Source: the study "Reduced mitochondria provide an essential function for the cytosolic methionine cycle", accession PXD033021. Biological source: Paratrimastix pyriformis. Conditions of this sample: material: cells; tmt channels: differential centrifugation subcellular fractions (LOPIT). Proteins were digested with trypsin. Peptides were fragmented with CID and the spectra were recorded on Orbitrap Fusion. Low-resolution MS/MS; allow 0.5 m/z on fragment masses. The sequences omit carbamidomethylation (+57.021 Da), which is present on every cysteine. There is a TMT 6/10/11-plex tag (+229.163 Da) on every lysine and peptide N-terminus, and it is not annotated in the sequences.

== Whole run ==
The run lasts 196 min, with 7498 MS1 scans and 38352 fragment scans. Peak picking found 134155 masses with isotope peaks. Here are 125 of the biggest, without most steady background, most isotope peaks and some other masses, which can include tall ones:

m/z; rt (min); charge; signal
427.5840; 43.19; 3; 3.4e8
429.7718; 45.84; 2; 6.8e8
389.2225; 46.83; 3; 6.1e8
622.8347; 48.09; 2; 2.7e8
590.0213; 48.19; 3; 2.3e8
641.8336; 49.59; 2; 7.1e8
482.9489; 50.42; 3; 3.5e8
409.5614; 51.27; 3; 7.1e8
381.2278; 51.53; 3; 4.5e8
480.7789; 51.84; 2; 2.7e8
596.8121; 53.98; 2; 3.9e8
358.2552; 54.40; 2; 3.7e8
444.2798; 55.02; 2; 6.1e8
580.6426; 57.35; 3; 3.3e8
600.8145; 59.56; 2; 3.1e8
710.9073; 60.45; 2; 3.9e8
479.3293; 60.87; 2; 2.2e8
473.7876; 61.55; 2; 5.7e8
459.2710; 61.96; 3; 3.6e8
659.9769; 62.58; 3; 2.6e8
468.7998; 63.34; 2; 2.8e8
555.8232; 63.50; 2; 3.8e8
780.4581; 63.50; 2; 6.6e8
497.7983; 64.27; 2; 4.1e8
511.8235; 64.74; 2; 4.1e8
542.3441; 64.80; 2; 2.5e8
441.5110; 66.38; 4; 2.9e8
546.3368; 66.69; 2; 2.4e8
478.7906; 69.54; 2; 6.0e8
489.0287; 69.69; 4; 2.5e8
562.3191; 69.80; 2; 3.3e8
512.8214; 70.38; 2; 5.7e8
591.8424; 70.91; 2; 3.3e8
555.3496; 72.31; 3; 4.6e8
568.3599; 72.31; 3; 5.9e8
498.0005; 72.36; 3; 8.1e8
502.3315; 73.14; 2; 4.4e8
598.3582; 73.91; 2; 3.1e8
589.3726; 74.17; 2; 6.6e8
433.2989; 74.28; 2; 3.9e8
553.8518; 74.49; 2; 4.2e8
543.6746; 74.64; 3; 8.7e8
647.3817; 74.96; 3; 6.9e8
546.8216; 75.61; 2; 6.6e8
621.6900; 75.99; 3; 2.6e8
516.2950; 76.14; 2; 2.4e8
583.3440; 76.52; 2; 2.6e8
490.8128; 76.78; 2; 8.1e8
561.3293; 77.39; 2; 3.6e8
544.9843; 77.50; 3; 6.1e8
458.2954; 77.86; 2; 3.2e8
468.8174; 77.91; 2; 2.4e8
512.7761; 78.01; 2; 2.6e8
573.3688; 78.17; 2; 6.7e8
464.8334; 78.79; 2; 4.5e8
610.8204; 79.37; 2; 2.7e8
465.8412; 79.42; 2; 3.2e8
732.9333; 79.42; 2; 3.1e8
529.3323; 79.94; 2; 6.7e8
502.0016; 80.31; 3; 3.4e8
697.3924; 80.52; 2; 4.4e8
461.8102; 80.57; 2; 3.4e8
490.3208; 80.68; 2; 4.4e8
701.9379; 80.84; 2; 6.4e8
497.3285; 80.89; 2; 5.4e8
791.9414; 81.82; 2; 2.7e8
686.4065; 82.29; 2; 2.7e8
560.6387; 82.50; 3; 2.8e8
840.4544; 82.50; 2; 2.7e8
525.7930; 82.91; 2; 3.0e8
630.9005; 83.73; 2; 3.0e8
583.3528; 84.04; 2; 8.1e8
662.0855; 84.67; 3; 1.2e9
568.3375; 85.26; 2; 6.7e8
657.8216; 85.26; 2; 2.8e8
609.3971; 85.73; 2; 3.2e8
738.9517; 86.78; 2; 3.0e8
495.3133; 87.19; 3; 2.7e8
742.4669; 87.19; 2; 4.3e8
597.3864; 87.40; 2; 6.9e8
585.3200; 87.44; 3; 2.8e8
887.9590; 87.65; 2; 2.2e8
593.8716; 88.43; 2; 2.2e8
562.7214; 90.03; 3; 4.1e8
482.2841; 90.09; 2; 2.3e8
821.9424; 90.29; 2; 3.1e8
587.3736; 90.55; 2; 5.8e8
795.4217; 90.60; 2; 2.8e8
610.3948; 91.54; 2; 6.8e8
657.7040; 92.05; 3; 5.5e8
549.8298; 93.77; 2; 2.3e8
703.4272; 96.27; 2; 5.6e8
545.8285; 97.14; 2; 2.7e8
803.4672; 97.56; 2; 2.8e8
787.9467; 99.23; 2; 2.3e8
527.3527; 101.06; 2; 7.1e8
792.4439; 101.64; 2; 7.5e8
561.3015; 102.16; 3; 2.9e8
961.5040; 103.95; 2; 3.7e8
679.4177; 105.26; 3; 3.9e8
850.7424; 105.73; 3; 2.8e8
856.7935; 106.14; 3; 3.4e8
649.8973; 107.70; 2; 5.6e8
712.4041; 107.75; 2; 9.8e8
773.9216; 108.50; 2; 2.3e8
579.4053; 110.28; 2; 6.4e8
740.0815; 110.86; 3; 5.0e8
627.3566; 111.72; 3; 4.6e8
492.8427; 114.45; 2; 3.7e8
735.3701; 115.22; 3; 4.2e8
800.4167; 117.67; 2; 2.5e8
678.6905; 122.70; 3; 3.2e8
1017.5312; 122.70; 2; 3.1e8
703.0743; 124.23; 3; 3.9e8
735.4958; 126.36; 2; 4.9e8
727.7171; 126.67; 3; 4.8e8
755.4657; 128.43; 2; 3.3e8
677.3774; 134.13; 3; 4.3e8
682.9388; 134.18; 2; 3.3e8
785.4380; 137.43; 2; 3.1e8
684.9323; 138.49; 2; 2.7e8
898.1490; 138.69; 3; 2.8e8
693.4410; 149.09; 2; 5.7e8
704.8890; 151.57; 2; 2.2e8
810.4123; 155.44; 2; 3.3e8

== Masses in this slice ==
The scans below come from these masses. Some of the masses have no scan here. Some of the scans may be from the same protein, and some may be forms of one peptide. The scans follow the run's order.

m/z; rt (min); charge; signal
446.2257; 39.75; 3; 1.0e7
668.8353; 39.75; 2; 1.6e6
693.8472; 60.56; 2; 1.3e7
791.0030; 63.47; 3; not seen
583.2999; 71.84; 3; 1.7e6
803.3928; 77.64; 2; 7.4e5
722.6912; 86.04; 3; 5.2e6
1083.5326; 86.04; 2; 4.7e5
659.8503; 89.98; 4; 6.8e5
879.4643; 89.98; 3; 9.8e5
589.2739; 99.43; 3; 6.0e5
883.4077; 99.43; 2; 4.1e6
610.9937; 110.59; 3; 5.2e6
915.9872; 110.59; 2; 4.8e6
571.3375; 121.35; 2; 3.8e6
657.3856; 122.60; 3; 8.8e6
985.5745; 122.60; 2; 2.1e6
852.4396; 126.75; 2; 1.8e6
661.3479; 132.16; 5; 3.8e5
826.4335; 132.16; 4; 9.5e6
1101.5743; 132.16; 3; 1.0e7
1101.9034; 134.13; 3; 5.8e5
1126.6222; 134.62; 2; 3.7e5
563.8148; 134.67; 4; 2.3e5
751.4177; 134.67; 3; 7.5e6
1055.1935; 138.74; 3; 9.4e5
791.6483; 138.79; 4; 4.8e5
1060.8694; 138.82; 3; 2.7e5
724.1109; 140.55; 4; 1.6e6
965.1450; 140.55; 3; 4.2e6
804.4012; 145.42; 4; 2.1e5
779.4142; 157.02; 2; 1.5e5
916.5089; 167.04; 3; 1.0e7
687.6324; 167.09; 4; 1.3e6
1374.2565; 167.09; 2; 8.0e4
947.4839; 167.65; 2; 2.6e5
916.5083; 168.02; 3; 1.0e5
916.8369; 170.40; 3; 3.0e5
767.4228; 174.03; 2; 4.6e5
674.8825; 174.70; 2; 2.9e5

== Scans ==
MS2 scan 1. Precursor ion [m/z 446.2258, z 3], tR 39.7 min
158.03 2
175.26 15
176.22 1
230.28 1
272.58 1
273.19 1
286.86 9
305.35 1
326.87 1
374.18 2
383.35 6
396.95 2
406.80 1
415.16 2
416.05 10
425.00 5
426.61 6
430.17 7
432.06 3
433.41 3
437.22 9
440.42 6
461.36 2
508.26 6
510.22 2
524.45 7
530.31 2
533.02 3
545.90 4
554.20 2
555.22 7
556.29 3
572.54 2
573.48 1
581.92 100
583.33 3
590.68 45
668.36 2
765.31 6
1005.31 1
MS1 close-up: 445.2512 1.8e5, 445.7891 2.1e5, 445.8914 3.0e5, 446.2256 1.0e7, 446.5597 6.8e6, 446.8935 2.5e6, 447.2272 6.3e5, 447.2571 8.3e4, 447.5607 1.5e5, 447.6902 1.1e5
Fragment matches: y1 at 175.26; y3 at 437.22; y4 at 508.26; y5 at 668.36; y6 at 765.31; y6++ at 383.35; y7++ at 461.36; b2 at 416.05; b3++ at 286.86; b7++ at 524.45; b8++ at 581.92; y1-NH3 at 158.03; y6-H2O++ at 374.18; b3-H2O at 554.20; b3-NH3 at 555.22; prec-H2O+++ at 440.42; b3-NH3 isotope at 556.29
Assignment: GERPCAFDR
Match probability: 99%
Protein: Tenascin (PAPYR_951, A0ABQ8UT77)

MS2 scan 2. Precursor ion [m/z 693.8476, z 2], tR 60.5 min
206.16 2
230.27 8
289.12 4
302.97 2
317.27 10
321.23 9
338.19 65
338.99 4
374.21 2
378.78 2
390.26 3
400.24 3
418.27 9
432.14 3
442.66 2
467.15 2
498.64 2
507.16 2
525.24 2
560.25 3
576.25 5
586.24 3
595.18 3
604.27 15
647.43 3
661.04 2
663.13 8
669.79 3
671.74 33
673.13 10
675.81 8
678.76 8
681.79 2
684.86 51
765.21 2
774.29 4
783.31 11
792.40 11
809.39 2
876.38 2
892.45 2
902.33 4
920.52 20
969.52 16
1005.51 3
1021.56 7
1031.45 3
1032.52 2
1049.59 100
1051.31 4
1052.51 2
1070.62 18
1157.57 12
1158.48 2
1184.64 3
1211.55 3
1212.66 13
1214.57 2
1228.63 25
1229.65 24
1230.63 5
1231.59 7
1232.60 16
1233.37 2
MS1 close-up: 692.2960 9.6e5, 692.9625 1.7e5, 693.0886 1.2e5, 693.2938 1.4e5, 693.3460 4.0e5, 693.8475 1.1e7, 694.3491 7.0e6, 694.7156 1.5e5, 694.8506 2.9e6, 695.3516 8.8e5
Fragment matches: y2 at 338.19; y6 at 783.31; y7 at 969.52; y8 at 1070.62; b1 at 317.27; b2 at 418.27; b3 at 604.27; b5 at 792.40; b6 at 920.52; b7 at 1049.59; b8 at 1212.66; y2-NH3 at 321.23; b2-H2O at 400.24; b3-H2O at 586.24; b7-H2O at 1031.45; a2 at 390.26; a3 at 576.25; a6 at 892.45; a7 at 1021.56; a8 at 1184.64; prec-H2O++ at 684.86
Assignment: STWSTQEYR
Match probability: 99%
Protein: Tenascin (PAPYR_951, A0ABQ8UT77)

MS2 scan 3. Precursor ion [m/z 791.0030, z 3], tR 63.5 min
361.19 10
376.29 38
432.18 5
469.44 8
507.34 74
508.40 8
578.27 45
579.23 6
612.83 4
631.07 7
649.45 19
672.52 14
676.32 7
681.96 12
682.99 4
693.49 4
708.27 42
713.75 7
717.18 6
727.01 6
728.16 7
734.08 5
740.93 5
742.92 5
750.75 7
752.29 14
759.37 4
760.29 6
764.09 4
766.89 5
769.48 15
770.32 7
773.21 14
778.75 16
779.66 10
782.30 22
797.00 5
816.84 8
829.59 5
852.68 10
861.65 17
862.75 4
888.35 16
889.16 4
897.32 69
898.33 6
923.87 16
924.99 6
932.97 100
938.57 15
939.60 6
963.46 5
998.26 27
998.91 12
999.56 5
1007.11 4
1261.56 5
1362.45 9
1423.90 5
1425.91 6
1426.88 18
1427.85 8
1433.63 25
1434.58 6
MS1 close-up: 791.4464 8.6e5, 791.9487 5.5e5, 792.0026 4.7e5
Fragment matches: y1 at 376.29; y2 at 507.34; y4 at 649.45; y5 at 778.75; y6 at 938.57; y11++ at 766.89; b6 at 999.56; b8 at 1261.56; b9 at 1362.45; b9++ at 681.96; b10 at 1433.63; b12++ at 861.65; b14++ at 932.97; b15++ at 998.26; b10-H2O++ at 708.27; b12-H2O++ at 852.68; b14-H2O++ at 923.87; y3 or b3 at 578.27; b13-H2O++ or y13-H2O++ at 888.35; b13++ or y13++ at 897.32; y2 isotope at 508.40; y5 isotope at 779.66; y6 isotope at 939.60; b10 isotope at 1434.58
Assignment: STCNM(ox)CDM(ox)TACEAAMK
Match probability: 99%
Protein: Tenascin (PAPYR_951, A0ABQ8UT77)

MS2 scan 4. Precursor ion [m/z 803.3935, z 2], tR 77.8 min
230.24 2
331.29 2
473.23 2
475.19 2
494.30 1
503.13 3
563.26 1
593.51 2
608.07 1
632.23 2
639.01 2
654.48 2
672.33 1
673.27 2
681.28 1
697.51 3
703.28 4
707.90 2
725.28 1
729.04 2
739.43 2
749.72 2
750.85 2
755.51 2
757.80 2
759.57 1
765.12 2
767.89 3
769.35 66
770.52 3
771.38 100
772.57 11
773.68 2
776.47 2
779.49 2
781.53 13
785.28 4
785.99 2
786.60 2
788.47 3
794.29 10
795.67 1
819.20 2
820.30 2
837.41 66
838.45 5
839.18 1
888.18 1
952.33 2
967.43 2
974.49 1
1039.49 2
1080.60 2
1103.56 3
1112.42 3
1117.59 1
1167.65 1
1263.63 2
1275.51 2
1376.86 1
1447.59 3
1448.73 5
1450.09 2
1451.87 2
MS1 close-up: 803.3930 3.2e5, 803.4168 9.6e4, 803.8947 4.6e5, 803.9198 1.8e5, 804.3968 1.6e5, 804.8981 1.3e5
Fragment matches: y7 at 837.41; y9 at 1112.42; y10 at 1275.51; b4 at 769.35; b6 at 967.43; b7 at 1080.60; y7-NH3 at 820.30; prec-H2O++ at 794.29; b4 isotope at 770.52
Assignment: TYCDPTLSTYR
Match probability: 99%
Protein: Tenascin (PAPYR_951, A0ABQ8UT77)

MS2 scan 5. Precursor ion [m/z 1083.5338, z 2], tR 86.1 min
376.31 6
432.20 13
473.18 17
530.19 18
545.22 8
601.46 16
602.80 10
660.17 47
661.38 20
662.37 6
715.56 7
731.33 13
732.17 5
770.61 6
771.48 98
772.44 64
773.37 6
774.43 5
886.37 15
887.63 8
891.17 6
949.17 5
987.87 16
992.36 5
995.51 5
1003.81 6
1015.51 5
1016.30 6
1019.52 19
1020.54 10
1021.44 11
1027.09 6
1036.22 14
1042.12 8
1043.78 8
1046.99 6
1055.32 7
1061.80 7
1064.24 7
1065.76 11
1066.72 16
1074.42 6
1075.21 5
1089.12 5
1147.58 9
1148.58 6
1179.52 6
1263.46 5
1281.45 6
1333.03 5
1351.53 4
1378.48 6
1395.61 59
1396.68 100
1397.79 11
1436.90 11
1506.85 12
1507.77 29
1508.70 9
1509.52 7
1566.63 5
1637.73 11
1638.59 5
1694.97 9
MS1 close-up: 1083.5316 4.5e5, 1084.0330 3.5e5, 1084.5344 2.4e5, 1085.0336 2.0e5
Fragment matches: y1 at 376.31; y2 at 473.18; y3 at 530.19; y4 at 601.46; y6 at 771.48; y7 at 886.37; y9 at 1147.58; y12 at 1506.85; b2 at 432.20; b3 at 545.22; b4 at 660.17; b5 at 731.33; b7 at 1019.52; b8 at 1179.52; b10 at 1395.61; b9-NH3 at 1263.46; b10-NH3 at 1378.48; prec-H2O++ at 1074.42; b5 isotope at 732.17; b7 isotope at 1020.54; y9 isotope at 1148.58
Assignment: SDLDACQCTN(deam)GLAGPK
Match probability: 98%
Protein: Tenascin (PAPYR_951, A0ABQ8UT77)

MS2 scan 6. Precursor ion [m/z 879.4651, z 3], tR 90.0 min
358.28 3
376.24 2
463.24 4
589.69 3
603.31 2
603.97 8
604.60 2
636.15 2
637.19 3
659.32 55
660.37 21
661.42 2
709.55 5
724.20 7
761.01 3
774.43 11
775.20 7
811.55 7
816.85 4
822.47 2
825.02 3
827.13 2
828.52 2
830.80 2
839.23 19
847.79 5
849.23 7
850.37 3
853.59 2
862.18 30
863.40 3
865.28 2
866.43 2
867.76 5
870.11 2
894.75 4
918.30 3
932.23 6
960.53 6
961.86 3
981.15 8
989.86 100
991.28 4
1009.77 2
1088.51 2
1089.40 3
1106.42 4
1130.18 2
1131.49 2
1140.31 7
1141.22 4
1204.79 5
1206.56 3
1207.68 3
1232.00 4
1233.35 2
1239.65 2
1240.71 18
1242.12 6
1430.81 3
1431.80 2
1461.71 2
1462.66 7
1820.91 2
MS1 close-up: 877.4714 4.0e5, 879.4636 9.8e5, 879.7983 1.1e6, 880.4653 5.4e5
Fragment matches: y1 at 376.24; y2 at 463.24; y4 at 659.32; y5 at 774.43; y6 at 960.53; y7 at 1088.51; y10 at 1430.81; y13++ at 1009.77; y14++ at 1089.40; y15++ at 1140.31; b5 at 849.23; b6 at 1206.56; b6++ at 603.97; b8++ at 709.55; b10++ at 839.23; b12++ at 989.86; y4 isotope at 660.37; b5 isotope at 850.37; y10 isotope at 1431.80
Assignment: QTCTEKPNMQWDPVSK
Match probability: 99%
Protein: Tenascin (PAPYR_951, A0ABQ8UT77)

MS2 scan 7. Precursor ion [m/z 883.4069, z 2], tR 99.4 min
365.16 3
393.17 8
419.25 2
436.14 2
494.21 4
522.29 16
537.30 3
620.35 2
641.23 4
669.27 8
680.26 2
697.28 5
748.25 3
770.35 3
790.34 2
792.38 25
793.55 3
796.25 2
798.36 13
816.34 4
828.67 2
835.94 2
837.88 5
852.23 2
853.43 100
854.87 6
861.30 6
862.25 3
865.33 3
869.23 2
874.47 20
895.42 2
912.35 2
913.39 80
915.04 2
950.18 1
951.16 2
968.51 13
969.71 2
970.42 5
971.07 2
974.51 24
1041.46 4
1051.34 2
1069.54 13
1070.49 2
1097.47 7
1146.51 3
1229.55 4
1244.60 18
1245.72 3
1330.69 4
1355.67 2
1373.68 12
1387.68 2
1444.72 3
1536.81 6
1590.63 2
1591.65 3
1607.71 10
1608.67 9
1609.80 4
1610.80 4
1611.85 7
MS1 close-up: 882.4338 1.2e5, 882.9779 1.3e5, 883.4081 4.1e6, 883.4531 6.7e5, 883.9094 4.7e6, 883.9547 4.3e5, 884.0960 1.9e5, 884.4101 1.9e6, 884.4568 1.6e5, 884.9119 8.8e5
Fragment matches: y5 at 537.30; y6 at 697.28; y7 at 796.25; y8 at 853.43; y9 at 968.51; y10 at 1097.47; y11 at 1244.60; y12 at 1373.68; b1 at 393.17; b2 at 522.29; b3 at 669.27; b4 at 798.36; b5 at 913.39; b6 at 970.42; b7 at 1069.54; b8 at 1229.55; b9 at 1330.69; b10 at 1387.68; b11 at 1444.72; b12 at 1591.65; y4-NH3 at 419.25; b5-H2O at 895.42; a1 at 365.16; a2 at 494.21; a3 at 641.23; a4 at 770.35; a7 at 1041.46; prec-H2O++ at 874.47; y9 isotope at 969.71; b7 isotope at 1070.49; y11 isotope at 1245.72
Assignment: YEFEDGVCTGGFR
Match probability: 99%
Protein: Tenascin (PAPYR_951, A0ABQ8UT77)

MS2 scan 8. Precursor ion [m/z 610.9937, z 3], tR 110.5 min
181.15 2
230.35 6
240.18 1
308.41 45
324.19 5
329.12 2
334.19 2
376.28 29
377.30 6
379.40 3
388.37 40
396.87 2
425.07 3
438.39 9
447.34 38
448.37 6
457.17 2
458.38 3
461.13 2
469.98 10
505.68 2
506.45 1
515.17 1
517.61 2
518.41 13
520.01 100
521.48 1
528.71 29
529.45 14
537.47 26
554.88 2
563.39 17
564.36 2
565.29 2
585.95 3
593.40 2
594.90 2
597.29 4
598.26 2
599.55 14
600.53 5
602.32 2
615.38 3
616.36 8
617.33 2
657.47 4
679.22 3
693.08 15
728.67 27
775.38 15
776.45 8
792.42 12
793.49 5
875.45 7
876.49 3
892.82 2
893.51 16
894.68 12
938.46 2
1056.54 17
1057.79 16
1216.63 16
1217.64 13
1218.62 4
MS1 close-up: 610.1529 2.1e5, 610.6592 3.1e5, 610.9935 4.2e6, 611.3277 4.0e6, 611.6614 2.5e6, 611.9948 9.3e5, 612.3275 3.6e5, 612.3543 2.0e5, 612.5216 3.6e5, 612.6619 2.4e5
Fragment matches: y1 at 376.28; y2 at 447.34; y3 at 518.41; y4 at 615.38; y4++ at 308.41; y5 at 775.38; y6++ at 469.98; b1 at 377.30; b3 at 565.29; b5 at 679.22; b6 at 792.42; b7 at 893.51; b8 at 1056.54; b8++ at 528.71; b9 at 1216.63; b10++ at 657.47; b11++ at 693.08; b12++ at 728.67; b7-H2O at 875.45; b7-H2O++ at 438.39; b8-H2O++ or y7++ at 520.01; y2 isotope at 448.37; y5 isotope at 776.45; b6 isotope at 793.49; b7-H2O isotope at 876.49; b9 isotope at 1217.64
Assignment: FGMGGLTYCPAAK
Match probability: 99%
Protein: Tenascin (PAPYR_951, A0ABQ8UT77)

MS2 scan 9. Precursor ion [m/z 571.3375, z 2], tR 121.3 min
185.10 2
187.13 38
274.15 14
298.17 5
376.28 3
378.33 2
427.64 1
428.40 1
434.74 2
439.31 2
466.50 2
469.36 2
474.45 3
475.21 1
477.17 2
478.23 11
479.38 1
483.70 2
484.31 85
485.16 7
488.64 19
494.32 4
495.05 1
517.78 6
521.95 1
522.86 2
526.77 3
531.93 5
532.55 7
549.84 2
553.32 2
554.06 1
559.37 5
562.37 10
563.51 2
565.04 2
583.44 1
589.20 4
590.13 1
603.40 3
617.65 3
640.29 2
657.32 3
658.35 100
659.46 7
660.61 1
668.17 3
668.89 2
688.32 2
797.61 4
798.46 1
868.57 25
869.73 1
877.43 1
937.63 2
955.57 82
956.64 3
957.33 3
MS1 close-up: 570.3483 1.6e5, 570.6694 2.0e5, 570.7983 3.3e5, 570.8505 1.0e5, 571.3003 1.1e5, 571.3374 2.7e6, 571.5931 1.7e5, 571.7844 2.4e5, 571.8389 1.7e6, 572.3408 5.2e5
Fragment matches: y2 at 187.13; y3 at 274.15; y5 at 484.31; y8 at 797.61; b3 at 559.37; b4 at 658.35; b6 at 868.57; b7 at 955.57; prec-H2O++ at 562.37; y5 isotope at 485.16; b4 isotope at 659.46; y8 isotope at 798.46; b6 isotope at 869.73; b7 isotope at 956.64
Assignment: DITVPISPA
Match probability: 99%
Protein: Tenascin (PAPYR_951, A0ABQ8UT77)

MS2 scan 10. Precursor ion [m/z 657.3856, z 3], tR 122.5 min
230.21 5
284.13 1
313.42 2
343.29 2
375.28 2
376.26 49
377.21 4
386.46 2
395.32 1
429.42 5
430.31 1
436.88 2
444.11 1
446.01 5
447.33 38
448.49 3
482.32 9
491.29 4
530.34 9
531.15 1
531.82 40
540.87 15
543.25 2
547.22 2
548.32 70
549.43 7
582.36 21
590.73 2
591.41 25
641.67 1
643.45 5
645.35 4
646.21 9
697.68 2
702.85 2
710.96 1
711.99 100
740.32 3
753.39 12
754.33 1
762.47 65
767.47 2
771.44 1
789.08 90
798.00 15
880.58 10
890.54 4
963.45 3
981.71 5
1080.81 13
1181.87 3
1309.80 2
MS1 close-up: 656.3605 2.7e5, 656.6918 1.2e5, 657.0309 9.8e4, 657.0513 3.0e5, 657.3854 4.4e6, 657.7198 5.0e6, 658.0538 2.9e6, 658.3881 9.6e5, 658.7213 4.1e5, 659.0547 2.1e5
Fragment matches: y1 at 376.26; y2 at 447.33; y3 at 548.32; y6 at 890.54; y6++ at 446.01; b1 at 343.29; b5 at 880.58; b6 at 981.71; b6++ at 491.29; b7 at 1080.81; b7++ at 540.87; b8 at 1181.87; b8++ at 591.41; b9 at 1309.80; b10++ at 711.99; b11++ at 762.47; b12++ at 798.00; y2-H2O at 429.42; y3-H2O at 530.34; y4-H2O at 643.45; b6-H2O at 963.45; b6-H2O++ at 482.32; b7-H2O++ at 531.82; b8-H2O++ at 582.36; b9-H2O++ at 646.21; b10-H2O++ at 702.85; b11-H2O++ at 753.39; b12-H2O++ at 789.08; y1 isotope at 377.21; y2-H2O isotope at 430.31; y2 isotope at 448.49; y3-H2O isotope at 531.15; y3 isotope at 549.43
Assignment: LCYTITVTQITAK
Match probability: 99%
Protein: Tenascin (PAPYR_951, A0ABQ8UT77)

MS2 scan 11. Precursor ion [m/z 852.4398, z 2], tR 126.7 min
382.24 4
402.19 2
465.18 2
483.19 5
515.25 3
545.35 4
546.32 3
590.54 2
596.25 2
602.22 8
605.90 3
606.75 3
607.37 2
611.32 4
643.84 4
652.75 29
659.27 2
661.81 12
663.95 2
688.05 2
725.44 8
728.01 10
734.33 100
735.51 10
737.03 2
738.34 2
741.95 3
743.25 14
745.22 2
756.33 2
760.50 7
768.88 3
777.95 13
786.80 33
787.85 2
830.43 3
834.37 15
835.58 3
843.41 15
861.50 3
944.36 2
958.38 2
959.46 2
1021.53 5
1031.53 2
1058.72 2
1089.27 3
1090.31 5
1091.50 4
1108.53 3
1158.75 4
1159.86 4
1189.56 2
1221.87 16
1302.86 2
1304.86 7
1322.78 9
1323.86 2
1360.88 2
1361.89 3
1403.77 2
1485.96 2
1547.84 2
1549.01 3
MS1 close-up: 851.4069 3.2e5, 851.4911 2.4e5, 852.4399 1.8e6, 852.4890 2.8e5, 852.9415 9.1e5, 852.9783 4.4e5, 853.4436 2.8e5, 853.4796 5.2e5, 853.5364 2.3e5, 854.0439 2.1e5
Fragment matches: y3 at 382.24; y4 at 483.19; y5 at 596.25; y8 at 944.36; y11 at 1189.56; b3 at 515.25; b4 at 602.22; b6 at 760.50; b7 at 861.50; b8 at 1021.53; b9 at 1108.53; b10 at 1221.87; b11 at 1322.78; y4-H2O at 465.18; b11-H2O at 1304.86; b11 isotope at 1323.86
Assignment: ATLSGTTCSLTYSL
Match probability: 99%
Protein: Tenascin (PAPYR_951, A0ABQ8UT77)

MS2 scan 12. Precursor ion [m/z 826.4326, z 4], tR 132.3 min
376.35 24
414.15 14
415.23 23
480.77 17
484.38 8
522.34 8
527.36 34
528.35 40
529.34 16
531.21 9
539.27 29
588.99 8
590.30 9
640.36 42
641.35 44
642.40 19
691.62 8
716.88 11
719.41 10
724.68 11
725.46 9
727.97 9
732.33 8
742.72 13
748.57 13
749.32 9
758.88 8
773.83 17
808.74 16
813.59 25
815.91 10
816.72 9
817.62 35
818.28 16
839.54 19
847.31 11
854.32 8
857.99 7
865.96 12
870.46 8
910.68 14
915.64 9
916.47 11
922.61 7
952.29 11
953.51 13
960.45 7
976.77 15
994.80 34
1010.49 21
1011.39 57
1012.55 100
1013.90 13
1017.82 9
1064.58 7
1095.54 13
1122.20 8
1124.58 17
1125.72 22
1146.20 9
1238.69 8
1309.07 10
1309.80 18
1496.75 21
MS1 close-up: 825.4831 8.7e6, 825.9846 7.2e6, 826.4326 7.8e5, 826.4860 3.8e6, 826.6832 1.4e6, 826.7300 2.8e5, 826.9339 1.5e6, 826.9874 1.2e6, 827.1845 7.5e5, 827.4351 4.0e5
Fragment matches: y1 at 376.35; y2 at 539.27; y4 at 839.54; y5 at 910.68; y6++ at 484.38; y8 at 1095.54; y18++ at 1064.58; b3 at 528.35; b7 at 960.45; y2-NH3 at 522.34; b14-H2O++ at 865.96; b17-H2O++ at 994.80; b3 isotope at 529.34
Assignment: NLAFTALTNDQQTTGTVTTAGGANWYK
Match probability: 90%
Protein: Tenascin (PAPYR_951, A0ABQ8UT77)

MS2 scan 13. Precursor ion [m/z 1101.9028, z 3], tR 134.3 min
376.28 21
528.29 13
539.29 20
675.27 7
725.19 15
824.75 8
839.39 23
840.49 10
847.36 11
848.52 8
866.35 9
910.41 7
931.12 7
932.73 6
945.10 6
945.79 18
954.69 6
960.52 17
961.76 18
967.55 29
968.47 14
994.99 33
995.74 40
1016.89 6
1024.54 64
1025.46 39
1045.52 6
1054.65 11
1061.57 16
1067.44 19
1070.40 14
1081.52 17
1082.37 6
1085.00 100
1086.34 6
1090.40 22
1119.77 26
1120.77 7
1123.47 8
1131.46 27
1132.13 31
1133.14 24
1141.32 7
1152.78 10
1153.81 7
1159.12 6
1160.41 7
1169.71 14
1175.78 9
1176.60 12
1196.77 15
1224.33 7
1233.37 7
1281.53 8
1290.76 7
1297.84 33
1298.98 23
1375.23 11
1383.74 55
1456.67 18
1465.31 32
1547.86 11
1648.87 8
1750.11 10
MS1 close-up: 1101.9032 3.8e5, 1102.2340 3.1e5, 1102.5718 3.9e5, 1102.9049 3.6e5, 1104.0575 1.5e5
Fragment matches: y1 at 376.28; y2 at 539.29; y4 at 839.39; y5 at 910.41; y6 at 967.55; y7 at 1024.54; y9 at 1196.77; y10 at 1297.84; b3 at 528.29; b4 at 675.27; b6 at 847.36; b7 at 960.52; b8 at 1061.57; b9 at 1175.78; b10 at 1290.76; b12 at 1547.86; b13 at 1648.87; b16++ at 954.69; b18++ at 1054.65; b23++ at 1233.37; b14-H2O++ at 866.35; b17-H2O++ at 994.99; b18-H2O++ at 1045.52; b20-H2O++ at 1131.46; b23-H2O++ at 1224.33; y4 isotope at 840.49; y6 isotope at 968.47; y7 isotope at 1025.46; y10 isotope at 1298.98
Assignment: NLAFTALTNDQQ(deam)TTGTVTTAGGANWYK
Match probability: 45%
Alternative assignments: NLAFTALTNDQ(deam)QTTGTVTTAGGANWYK (prob. 40%); NLAFTALTN(deam)DQQTTGTVTTAGGANWYK (prob. 10%)
Positional isomers that this scan does not fully resolve.
Protein: Tenascin (PAPYR_951, A0ABQ8UT77)

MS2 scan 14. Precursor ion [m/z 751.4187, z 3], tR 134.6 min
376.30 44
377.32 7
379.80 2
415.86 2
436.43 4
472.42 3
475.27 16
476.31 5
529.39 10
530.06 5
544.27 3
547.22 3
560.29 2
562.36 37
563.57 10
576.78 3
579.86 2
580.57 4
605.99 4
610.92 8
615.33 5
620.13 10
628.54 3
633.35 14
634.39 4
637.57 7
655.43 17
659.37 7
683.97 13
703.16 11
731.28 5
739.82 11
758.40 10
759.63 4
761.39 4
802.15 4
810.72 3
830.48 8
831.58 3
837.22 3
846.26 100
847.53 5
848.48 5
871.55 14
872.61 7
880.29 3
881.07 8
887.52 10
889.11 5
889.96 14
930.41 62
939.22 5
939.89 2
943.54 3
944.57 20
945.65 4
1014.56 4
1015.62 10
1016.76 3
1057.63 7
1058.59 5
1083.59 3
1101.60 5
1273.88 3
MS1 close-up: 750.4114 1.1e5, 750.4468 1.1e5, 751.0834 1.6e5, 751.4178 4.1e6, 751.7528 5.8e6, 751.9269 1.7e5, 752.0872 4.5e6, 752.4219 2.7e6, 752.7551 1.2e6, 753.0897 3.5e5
Fragment matches: y1 at 376.30; y2 at 475.27; y3 at 562.36; y4 at 633.35; y5 at 761.39; b4 at 560.29; b5 at 659.37; b6 at 758.40; b7 at 871.55; b8 at 1057.63; b8++ at 529.39; b9++ at 579.86; b11++ at 703.16; b14++ at 846.26; y6-H2O at 830.48; b16-H2O++ at 930.41; y1 isotope at 377.32; y2 isotope at 476.31; y4 isotope at 634.39; y6-H2O isotope at 831.58; b7 isotope at 872.61; b8 isotope at 1058.59
Assignment: SATAVVLWTDMSQASVK
Match probability: 99%
Protein: Tenascin (PAPYR_951, A0ABQ8UT77)

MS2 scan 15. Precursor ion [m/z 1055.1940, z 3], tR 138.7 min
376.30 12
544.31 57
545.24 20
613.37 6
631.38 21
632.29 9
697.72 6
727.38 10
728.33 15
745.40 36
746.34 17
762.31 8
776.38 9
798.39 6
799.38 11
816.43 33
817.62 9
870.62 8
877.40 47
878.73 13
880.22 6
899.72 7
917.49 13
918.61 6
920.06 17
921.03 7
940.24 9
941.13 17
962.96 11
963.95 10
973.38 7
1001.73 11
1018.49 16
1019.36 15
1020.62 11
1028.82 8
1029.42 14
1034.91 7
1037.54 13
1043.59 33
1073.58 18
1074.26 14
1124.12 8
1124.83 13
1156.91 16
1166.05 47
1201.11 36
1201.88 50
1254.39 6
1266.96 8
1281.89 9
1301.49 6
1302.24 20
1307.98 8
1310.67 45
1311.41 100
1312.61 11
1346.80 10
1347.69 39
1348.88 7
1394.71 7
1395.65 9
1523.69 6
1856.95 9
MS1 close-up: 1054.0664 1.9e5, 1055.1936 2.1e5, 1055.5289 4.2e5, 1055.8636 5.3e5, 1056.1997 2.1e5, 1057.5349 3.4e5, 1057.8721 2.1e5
Fragment matches: y1 at 376.30; y4 at 631.38; y5 at 745.40; y6 at 816.43; y7 at 917.49; y8 at 1018.49; b5 at 776.38; b6 at 877.40; b11++ at 697.72; b12 at 1523.69; b12++ at 762.31; b15 at 1856.95; b18++ at 1073.58; b19++ at 1124.12; b22++ at 1266.96; y4-H2O at 613.37; y5-H2O at 727.38; y5-NH3 at 728.33; y6-H2O at 798.39; y6-NH3 at 799.38; b14-H2O++ at 870.62; b15-H2O++ at 920.06; b17-H2O++ at 1028.82; b20-H2O++ at 1166.05; b21-H2O++ at 1201.11; y3 or b3 at 544.31; y23++ or b23++ at 1310.67; y4 isotope at 632.29; y5 isotope at 746.34; y6 isotope at 817.62; y7 isotope at 918.61
Assignment: GEQMTTPGSYIEFSVSMATTANSPAK
Match probability: 99%
Protein: Tenascin (PAPYR_951, A0ABQ8UT77)

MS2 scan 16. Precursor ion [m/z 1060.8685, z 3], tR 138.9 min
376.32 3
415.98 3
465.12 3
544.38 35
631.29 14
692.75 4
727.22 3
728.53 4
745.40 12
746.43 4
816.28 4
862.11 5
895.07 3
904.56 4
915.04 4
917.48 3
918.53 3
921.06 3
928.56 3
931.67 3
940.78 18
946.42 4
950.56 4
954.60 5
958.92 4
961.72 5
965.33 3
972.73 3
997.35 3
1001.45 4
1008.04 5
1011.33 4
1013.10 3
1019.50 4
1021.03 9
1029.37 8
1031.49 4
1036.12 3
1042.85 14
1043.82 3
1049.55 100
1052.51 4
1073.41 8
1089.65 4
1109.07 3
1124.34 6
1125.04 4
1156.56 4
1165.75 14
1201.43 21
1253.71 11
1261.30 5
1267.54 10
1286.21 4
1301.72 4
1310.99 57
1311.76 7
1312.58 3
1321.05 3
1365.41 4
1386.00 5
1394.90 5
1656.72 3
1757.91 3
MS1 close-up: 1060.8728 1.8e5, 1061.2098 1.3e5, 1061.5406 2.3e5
Fragment matches: y1 at 376.32; y3 at 544.38; y4 at 631.29; y5 at 745.40; y7 at 917.48; y9 at 1089.65; y14 at 1656.72; b14 at 1757.91; y5 isotope at 746.43
Assignment: GEQMTTPGSYIEFSVSM(ox)ATTANSPAK at M+1
Match probability: 85%
Protein: Tenascin (PAPYR_951, A0ABQ8UT77)

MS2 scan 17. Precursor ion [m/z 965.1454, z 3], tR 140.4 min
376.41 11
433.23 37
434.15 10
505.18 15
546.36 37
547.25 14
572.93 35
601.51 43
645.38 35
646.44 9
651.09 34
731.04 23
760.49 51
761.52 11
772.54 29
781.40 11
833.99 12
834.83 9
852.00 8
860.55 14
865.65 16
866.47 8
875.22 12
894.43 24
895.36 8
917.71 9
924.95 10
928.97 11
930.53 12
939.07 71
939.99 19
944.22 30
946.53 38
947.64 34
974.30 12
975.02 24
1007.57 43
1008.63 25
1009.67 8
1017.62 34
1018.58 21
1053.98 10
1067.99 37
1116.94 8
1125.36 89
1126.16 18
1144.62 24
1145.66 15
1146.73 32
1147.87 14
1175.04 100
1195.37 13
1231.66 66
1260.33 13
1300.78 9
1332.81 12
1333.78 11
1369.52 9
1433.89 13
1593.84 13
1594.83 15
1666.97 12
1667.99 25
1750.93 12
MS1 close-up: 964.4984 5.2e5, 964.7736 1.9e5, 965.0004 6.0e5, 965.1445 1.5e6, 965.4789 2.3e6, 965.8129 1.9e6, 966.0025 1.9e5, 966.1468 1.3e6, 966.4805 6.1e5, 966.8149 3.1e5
Fragment matches: y1 at 376.41; y2 at 433.23; y3 at 546.36; y4 at 645.38; y5 at 760.49; y6 at 946.53; y7 at 1017.62; y8 at 1146.73; y9 at 1332.81; y10 at 1433.89; y11 at 1593.84; y14++ at 944.22; y19++ at 1195.37; b2 at 505.18; b6 at 894.43; b7 at 1007.57; b8 at 1144.62; b8++ at 572.93; b9++ at 601.51; b10 at 1300.78; b10++ at 651.09; b11++ at 731.04; b12++ at 781.40; b14++ at 939.07; b15++ at 974.30; b17++ at 1125.36; b12-H2O++ at 772.54; b13-H2O++ at 865.65; y2 isotope at 434.15; y3 isotope at 547.25; y4 isotope at 646.44; y5 isotope at 761.52; b6 isotope at 895.36; b7 isotope at 1008.63; y7 isotope at 1018.58; b8 isotope at 1145.66; y8 isotope at 1147.87; y9 isotope at 1333.78; y11 isotope at 1594.83
Assignment: CDANGFIHGVCTWEAWDVIGK
Match probability: 99%
Protein: Tenascin (PAPYR_951, A0ABQ8UT77)

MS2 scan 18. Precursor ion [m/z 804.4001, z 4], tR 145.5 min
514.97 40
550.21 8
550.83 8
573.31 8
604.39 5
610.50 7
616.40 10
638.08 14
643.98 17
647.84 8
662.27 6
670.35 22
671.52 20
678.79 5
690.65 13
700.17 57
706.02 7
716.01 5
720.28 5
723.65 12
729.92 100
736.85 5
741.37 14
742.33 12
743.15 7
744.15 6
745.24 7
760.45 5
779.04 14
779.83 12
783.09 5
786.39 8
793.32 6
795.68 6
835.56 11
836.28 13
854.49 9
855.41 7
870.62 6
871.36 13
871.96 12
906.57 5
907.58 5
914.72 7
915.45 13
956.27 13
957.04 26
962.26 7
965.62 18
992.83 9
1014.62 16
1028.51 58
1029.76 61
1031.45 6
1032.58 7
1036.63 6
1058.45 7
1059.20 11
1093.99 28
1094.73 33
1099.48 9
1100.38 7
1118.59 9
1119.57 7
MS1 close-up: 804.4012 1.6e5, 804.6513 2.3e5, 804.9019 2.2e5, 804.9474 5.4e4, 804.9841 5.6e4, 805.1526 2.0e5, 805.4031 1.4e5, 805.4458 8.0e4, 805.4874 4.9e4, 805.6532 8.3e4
Fragment matches: y5 at 616.40; y8 at 1028.51; y8++ at 514.97; y9 at 1099.48; b8 at 1029.76; b16++ at 965.62; b18++ or y18++ at 1093.99; y9 isotope at 1100.38
Assignment: LTSEGAQICHGACTLTWAPWEWVGVR
Match probability: 90%
Protein: Tenascin (PAPYR_951, A0ABQ8UT77)

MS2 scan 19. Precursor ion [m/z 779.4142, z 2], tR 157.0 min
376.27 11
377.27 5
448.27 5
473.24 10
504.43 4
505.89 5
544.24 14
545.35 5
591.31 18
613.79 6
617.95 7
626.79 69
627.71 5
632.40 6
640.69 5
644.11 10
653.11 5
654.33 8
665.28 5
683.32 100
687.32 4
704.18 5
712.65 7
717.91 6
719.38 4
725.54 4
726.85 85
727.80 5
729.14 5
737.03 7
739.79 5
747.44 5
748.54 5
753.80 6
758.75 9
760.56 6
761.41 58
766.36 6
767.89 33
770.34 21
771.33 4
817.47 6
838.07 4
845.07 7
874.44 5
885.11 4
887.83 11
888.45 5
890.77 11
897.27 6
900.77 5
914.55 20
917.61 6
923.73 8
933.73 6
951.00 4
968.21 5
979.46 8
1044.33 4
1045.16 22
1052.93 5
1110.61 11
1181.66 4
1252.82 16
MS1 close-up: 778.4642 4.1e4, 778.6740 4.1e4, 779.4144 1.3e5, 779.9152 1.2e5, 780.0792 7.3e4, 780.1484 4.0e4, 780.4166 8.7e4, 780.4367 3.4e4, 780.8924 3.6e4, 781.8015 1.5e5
Fragment matches: y10 at 979.46; b6 at 914.55; b9 at 1181.66; b10 at 1252.82; y11 or b8 at 1110.61; prec-H2O++ at 770.34
Assignment: AFMFSTPVAAISS
Match probability: 99%
Protein: Tenascin (PAPYR_951, A0ABQ8UT77)

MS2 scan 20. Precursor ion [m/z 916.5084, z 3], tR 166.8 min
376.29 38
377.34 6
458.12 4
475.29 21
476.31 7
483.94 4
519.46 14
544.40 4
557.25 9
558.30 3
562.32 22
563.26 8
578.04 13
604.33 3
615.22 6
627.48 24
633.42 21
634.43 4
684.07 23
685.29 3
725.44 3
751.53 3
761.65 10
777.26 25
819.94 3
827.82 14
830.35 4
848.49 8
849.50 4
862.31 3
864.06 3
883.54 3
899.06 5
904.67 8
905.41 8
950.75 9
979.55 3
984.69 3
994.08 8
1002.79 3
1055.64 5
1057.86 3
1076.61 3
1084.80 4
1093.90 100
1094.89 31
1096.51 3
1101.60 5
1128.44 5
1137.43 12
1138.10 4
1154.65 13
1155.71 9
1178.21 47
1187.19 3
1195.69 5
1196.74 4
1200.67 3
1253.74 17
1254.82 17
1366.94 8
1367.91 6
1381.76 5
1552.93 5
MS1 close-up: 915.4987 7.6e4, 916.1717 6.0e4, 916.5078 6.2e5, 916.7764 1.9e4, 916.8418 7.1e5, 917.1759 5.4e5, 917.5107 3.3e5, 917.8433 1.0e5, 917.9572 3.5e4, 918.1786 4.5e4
Relative to scan 14, this peptide measures about 495.27 Da heavier. The peaks in common include that scan's y1, y2, y3, y4 and y5. Shifted by that mass: that scan's b4 to 1055.64 (b9 here), b5 to 1154.65 (b10 here), b6 to 1253.74 (b11 here), b7 to 1366.94 (b12 here), b8 to 1552.93 (b13 here).
Fragment matches: y1 at 376.29; y2 at 475.29; y3 at 562.32; y4 at 633.42; y5 at 761.65; y6 at 848.49; y7 at 979.55; y9 at 1195.69; y10 at 1381.76; b3 at 557.25; b5 at 725.44; b7 at 883.54; b8 at 984.69; b9 at 1055.64; b10 at 1154.65; b10++ at 578.04; b11 at 1253.74; b11++ at 627.48; b12 at 1366.94; b12++ at 684.07; b13 at 1552.93; b13++ at 777.26; b14++ at 827.82; b16++ at 950.75; b17++ at 994.08; b19++ at 1093.90; b20++ at 1137.43; y3-H2O at 544.40; y8-H2O at 1076.61; y1 isotope at 377.34; y2 isotope at 476.31; b3 isotope at 558.30; y3 isotope at 563.26; y4 isotope at 634.43; y6 isotope at 849.50; b10 isotope at 1155.71; y9 isotope at 1196.74; b12 isotope at 1367.91
Assignment: LDVPASATAVVLWTDMSQASVK
Match probability: 99%
Protein: Tenascin (PAPYR_951, A0ABQ8UT77)

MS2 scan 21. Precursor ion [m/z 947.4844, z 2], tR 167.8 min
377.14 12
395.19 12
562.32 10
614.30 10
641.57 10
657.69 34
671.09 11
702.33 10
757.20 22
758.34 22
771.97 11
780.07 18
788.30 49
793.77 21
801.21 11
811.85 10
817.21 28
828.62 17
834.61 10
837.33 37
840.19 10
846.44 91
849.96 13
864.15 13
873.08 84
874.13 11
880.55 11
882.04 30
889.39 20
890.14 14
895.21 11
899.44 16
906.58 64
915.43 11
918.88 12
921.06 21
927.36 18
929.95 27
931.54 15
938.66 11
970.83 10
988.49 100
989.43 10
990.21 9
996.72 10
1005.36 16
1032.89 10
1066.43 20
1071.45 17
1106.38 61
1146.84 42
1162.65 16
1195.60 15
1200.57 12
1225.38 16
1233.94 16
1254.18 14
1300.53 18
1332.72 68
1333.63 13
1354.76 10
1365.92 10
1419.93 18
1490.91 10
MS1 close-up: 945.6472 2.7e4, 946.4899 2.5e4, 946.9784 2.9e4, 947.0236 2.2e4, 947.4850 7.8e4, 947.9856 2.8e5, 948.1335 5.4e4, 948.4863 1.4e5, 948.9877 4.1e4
Fragment matches: y6 at 562.32; y9 at 906.58; y10 at 1005.36; y11 at 1106.38; y13 at 1354.76; b1 at 377.14; b3 at 641.57; b4 at 788.30; b5 at 889.39; b6 at 988.49; b8 at 1146.84; b9 at 1332.72; b11 at 1490.91; prec-H2O++ at 938.66; b6 isotope at 989.43; b9 isotope at 1333.63
Assignment: FYTFTVGTWSANSAL
Match probability: 99%
Protein: Tenascin (PAPYR_951, A0ABQ8UT77)

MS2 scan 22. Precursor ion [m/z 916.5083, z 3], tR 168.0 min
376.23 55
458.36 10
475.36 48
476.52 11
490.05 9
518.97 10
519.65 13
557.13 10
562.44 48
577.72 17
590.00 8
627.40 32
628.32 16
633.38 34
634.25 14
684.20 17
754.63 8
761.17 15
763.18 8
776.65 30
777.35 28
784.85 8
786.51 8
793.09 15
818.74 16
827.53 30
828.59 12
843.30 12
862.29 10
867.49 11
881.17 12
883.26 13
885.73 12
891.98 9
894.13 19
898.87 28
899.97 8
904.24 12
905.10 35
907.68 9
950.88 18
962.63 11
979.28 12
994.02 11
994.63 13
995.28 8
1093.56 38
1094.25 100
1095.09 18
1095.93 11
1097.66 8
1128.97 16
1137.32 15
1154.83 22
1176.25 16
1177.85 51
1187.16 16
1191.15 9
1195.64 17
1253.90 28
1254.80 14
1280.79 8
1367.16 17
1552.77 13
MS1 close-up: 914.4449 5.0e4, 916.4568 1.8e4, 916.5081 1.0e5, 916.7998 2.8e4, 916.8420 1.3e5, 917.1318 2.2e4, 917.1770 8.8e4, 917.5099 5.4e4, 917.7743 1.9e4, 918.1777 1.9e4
Same precursor as scan 20. The peaks in common include scan 20's b16++, b17++, b19++, y1, y2, y3, y4 and y9.
Fragment matches: y1 at 376.23; y2 at 475.36; y3 at 562.44; y4 at 633.38; y9 at 1195.64; b10 at 1154.83; b11 at 1253.90; b11++ at 627.40; b12++ at 684.20; b13 at 1552.77; b13++ at 776.65; b14++ at 827.53; b16++ at 950.88; b17++ at 994.02; b19++ at 1093.56; y7-NH3 at 962.63; b21-H2O++ at 1177.85; b2 or y2-NH3 at 458.36; y2 isotope at 476.52; y4 isotope at 634.25; b11 isotope at 1254.80
Assignment: LDVPASATAVVLWTDMSQASVK
Match probability: 99%
Protein: Tenascin (PAPYR_951, A0ABQ8UT77)

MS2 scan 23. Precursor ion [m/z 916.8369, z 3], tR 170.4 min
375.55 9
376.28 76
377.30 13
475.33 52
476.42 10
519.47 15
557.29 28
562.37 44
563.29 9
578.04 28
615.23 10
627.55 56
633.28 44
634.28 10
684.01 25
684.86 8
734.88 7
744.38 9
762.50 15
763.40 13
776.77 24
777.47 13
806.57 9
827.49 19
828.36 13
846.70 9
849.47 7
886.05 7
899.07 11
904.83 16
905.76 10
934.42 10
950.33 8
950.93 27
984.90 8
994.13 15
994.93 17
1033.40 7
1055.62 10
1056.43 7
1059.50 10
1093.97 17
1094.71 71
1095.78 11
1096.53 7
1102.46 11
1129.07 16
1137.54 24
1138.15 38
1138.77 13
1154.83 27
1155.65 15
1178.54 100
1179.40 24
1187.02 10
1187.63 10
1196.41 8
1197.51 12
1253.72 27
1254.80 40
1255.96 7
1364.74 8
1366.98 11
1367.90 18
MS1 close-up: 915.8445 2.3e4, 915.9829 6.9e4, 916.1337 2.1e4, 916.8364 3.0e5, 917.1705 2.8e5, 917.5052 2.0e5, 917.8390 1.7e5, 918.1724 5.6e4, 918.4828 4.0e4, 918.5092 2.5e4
Relative to scan 20, this peptide measures about 0.99 Da heavier. The peaks in common include that scan's b12++, b14++, b17++, b19++, y1, y2, y3 and y4.
Fragment matches: y1 at 376.28; y2 at 475.33; y3 at 562.37; y4 at 633.28; y5 at 762.50; y6 at 849.47; y9 at 1196.41; y19++ at 1096.53; b3 at 557.29; b9 at 1055.62; b11 at 1253.72; b11++ at 627.55; b12++ at 684.01; b14++ at 827.49; b17++ at 994.13; b19++ at 1093.97; b21++ at 1187.02; b17-H2O++ at 984.90; y9-H2O or b21-H2O++ at 1178.54; y1 isotope at 377.30; y2 isotope at 476.42; y3 isotope at 563.29; y4 isotope at 634.28; b9 isotope at 1056.43
Assignment: LDVPASATAVVLWTDMSQ(deam)ASVK
Match probability: 98%
Protein: Tenascin (PAPYR_951, A0ABQ8UT77)

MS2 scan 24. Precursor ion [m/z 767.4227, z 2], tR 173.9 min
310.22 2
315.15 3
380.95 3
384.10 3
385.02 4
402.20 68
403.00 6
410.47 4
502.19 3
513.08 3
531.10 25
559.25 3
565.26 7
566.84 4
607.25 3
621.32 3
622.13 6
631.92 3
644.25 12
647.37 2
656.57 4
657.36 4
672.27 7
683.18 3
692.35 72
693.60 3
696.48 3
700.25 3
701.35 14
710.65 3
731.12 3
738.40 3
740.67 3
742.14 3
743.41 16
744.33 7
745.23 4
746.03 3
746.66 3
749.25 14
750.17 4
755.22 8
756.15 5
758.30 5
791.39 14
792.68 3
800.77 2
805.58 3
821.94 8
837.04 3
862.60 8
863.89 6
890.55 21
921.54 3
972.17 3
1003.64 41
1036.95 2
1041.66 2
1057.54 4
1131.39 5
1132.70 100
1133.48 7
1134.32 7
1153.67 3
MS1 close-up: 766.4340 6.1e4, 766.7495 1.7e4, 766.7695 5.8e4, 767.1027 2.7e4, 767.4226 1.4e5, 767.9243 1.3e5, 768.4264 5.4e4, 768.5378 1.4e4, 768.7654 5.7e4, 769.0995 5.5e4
Fragment matches: y4 at 402.20; y5 at 531.10; y6 at 644.25; y7 at 791.39; b3 at 559.25; b4 at 672.27; b5 at 743.41; b6 at 890.55; b7 at 1003.64; b8 at 1132.70; y4-H2O at 384.10; y8 or a6 at 862.60; b5 isotope at 744.33
Assignment: DTLLAFLEPTAN
Match probability: 99%
Protein: Tenascin (PAPYR_951, A0ABQ8UT77)

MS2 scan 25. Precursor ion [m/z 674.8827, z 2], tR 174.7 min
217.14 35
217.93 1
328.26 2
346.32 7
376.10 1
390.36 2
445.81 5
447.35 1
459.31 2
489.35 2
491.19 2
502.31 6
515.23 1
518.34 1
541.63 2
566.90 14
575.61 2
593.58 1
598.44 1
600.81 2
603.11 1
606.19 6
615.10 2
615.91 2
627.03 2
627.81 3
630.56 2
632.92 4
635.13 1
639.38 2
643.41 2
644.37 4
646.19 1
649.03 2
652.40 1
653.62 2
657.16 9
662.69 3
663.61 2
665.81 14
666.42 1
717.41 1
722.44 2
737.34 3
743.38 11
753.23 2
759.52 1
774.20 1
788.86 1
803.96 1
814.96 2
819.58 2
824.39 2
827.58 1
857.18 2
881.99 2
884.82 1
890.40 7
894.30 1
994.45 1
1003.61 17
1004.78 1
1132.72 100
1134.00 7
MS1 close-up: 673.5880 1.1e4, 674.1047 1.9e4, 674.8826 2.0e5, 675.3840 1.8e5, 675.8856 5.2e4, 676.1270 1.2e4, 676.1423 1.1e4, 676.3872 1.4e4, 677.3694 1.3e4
Relative to scan 24, this peptide measures about 185.08 Da lighter. Shared peaks include scan 24's b5, b6, b7 and b8. Moved by the same mass: that scan's y4 to 217.14 (y2 here), y5 to 346.32 (y3 here), y6 to 459.31 (y4 here), y7 to 606.19 (y5 here).
Fragment matches: y2 at 217.14; y3 at 346.32; y4 at 459.31; y5 at 606.19; b5 at 743.38; b6 at 890.40; b7 at 1003.61; b8 at 1132.72; y3-H2O at 328.26; a4 at 644.37; prec-H2O++ at 665.81; b7 isotope at 1004.78
Assignment: DTLLAFLEPT
Match probability: 99%
Protein: Tenascin (PAPYR_951, A0ABQ8UT77)

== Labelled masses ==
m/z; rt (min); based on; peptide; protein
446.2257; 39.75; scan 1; GERPCAFDR; Tenascin (A0ABQ8UT77)
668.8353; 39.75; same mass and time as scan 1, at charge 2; GERPCAFDR; Tenascin (A0ABQ8UT77)
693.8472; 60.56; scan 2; STWSTQEYR; Tenascin (A0ABQ8UT77)
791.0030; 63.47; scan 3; STCNM(ox)CDM(ox)TACEAAMK; Tenascin (A0ABQ8UT77)
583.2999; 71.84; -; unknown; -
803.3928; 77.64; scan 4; TYCDPTLSTYR; Tenascin (A0ABQ8UT77)
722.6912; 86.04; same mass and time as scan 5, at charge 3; SDLDACQCTN(deam)GLAGPK; Tenascin (A0ABQ8UT77)
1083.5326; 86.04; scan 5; SDLDACQCTN(deam)GLAGPK; Tenascin (A0ABQ8UT77)
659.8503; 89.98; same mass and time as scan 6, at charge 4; QTCTEKPNMQWDPVSK; Tenascin (A0ABQ8UT77)
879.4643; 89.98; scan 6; QTCTEKPNMQWDPVSK; Tenascin (A0ABQ8UT77)
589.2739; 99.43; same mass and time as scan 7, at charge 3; YEFEDGVCTGGFR; Tenascin (A0ABQ8UT77)
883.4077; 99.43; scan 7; YEFEDGVCTGGFR; Tenascin (A0ABQ8UT77)
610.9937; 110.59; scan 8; FGMGGLTYCPAAK; Tenascin (A0ABQ8UT77)
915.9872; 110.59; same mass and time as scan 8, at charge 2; FGMGGLTYCPAAK; Tenascin (A0ABQ8UT77)
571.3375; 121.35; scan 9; DITVPISPA; Tenascin (A0ABQ8UT77)
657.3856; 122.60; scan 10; LCYTITVTQITAK; Tenascin (A0ABQ8UT77)
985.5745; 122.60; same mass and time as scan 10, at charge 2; LCYTITVTQITAK; Tenascin (A0ABQ8UT77)
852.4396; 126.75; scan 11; ATLSGTTCSLTYSL; Tenascin (A0ABQ8UT77)
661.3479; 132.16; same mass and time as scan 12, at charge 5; NLAFTALTNDQQTTGTVTTAGGANWYK; Tenascin (A0ABQ8UT77)
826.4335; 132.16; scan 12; NLAFTALTNDQQTTGTVTTAGGANWYK; Tenascin (A0ABQ8UT77)
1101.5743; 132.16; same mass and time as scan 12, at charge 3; NLAFTALTNDQQTTGTVTTAGGANWYK; Tenascin (A0ABQ8UT77)
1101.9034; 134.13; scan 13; NLAFTALTNDQQ(deam)TTGTVTTAGGANWYK (site uncertain); Tenascin (A0ABQ8UT77)
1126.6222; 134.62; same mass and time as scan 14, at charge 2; SATAVVLWTDMSQASVK; Tenascin (A0ABQ8UT77)
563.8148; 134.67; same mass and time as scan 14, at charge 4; SATAVVLWTDMSQASVK; Tenascin (A0ABQ8UT77)
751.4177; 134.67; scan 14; SATAVVLWTDMSQASVK; Tenascin (A0ABQ8UT77)
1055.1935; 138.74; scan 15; GEQMTTPGSYIEFSVSMATTANSPAK; Tenascin (A0ABQ8UT77)
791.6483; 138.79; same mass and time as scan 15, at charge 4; GEQMTTPGSYIEFSVSMATTANSPAK; Tenascin (A0ABQ8UT77)
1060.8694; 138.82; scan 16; GEQMTTPGSYIEFSVSM(ox)ATTANSPAK at M+1; Tenascin (A0ABQ8UT77)
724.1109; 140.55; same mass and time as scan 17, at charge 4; CDANGFIHGVCTWEAWDVIGK; Tenascin (A0ABQ8UT77)
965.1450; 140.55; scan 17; CDANGFIHGVCTWEAWDVIGK; Tenascin (A0ABQ8UT77)
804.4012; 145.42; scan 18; LTSEGAQICHGACTLTWAPWEWVGVR; Tenascin (A0ABQ8UT77)
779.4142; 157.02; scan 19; AFMFSTPVAAISS; Tenascin (A0ABQ8UT77)
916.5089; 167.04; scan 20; LDVPASATAVVLWTDMSQASVK; Tenascin (A0ABQ8UT77)
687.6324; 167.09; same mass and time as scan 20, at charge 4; LDVPASATAVVLWTDMSQASVK; Tenascin (A0ABQ8UT77)
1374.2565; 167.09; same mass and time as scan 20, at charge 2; LDVPASATAVVLWTDMSQASVK; Tenascin (A0ABQ8UT77)
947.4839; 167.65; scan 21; FYTFTVGTWSANSAL; Tenascin (A0ABQ8UT77)
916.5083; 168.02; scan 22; LDVPASATAVVLWTDMSQASVK; Tenascin (A0ABQ8UT77)
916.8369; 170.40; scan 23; LDVPASATAVVLWTDMSQ(deam)ASVK; Tenascin (A0ABQ8UT77)
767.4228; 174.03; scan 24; DTLLAFLEPTAN; Tenascin (A0ABQ8UT77)
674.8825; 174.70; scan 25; DTLLAFLEPT; Tenascin (A0ABQ8UT77)

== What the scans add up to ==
- Scans 1, 2, 3, 4, 5, 6, 7, 8, 9, 10, 11, 12, 13, 14, 15, 16, 17, 18, 19, 20, 21, 22, 23, 24 and 25: 21 peptides of Tenascin (PAPYR_951, A0ABQ8UT77). These scans cover residues 2328-2362, 2414-2428, 2485-2497, 2601-2635, 2717-2730, 2736-2784, 2790-2802, 2868-2880, 2985-2993, 3018-3033, 3044-3064, 3073-3084, 3086-3098, 3276-3291 and 3429-3455 of its 3574 residues.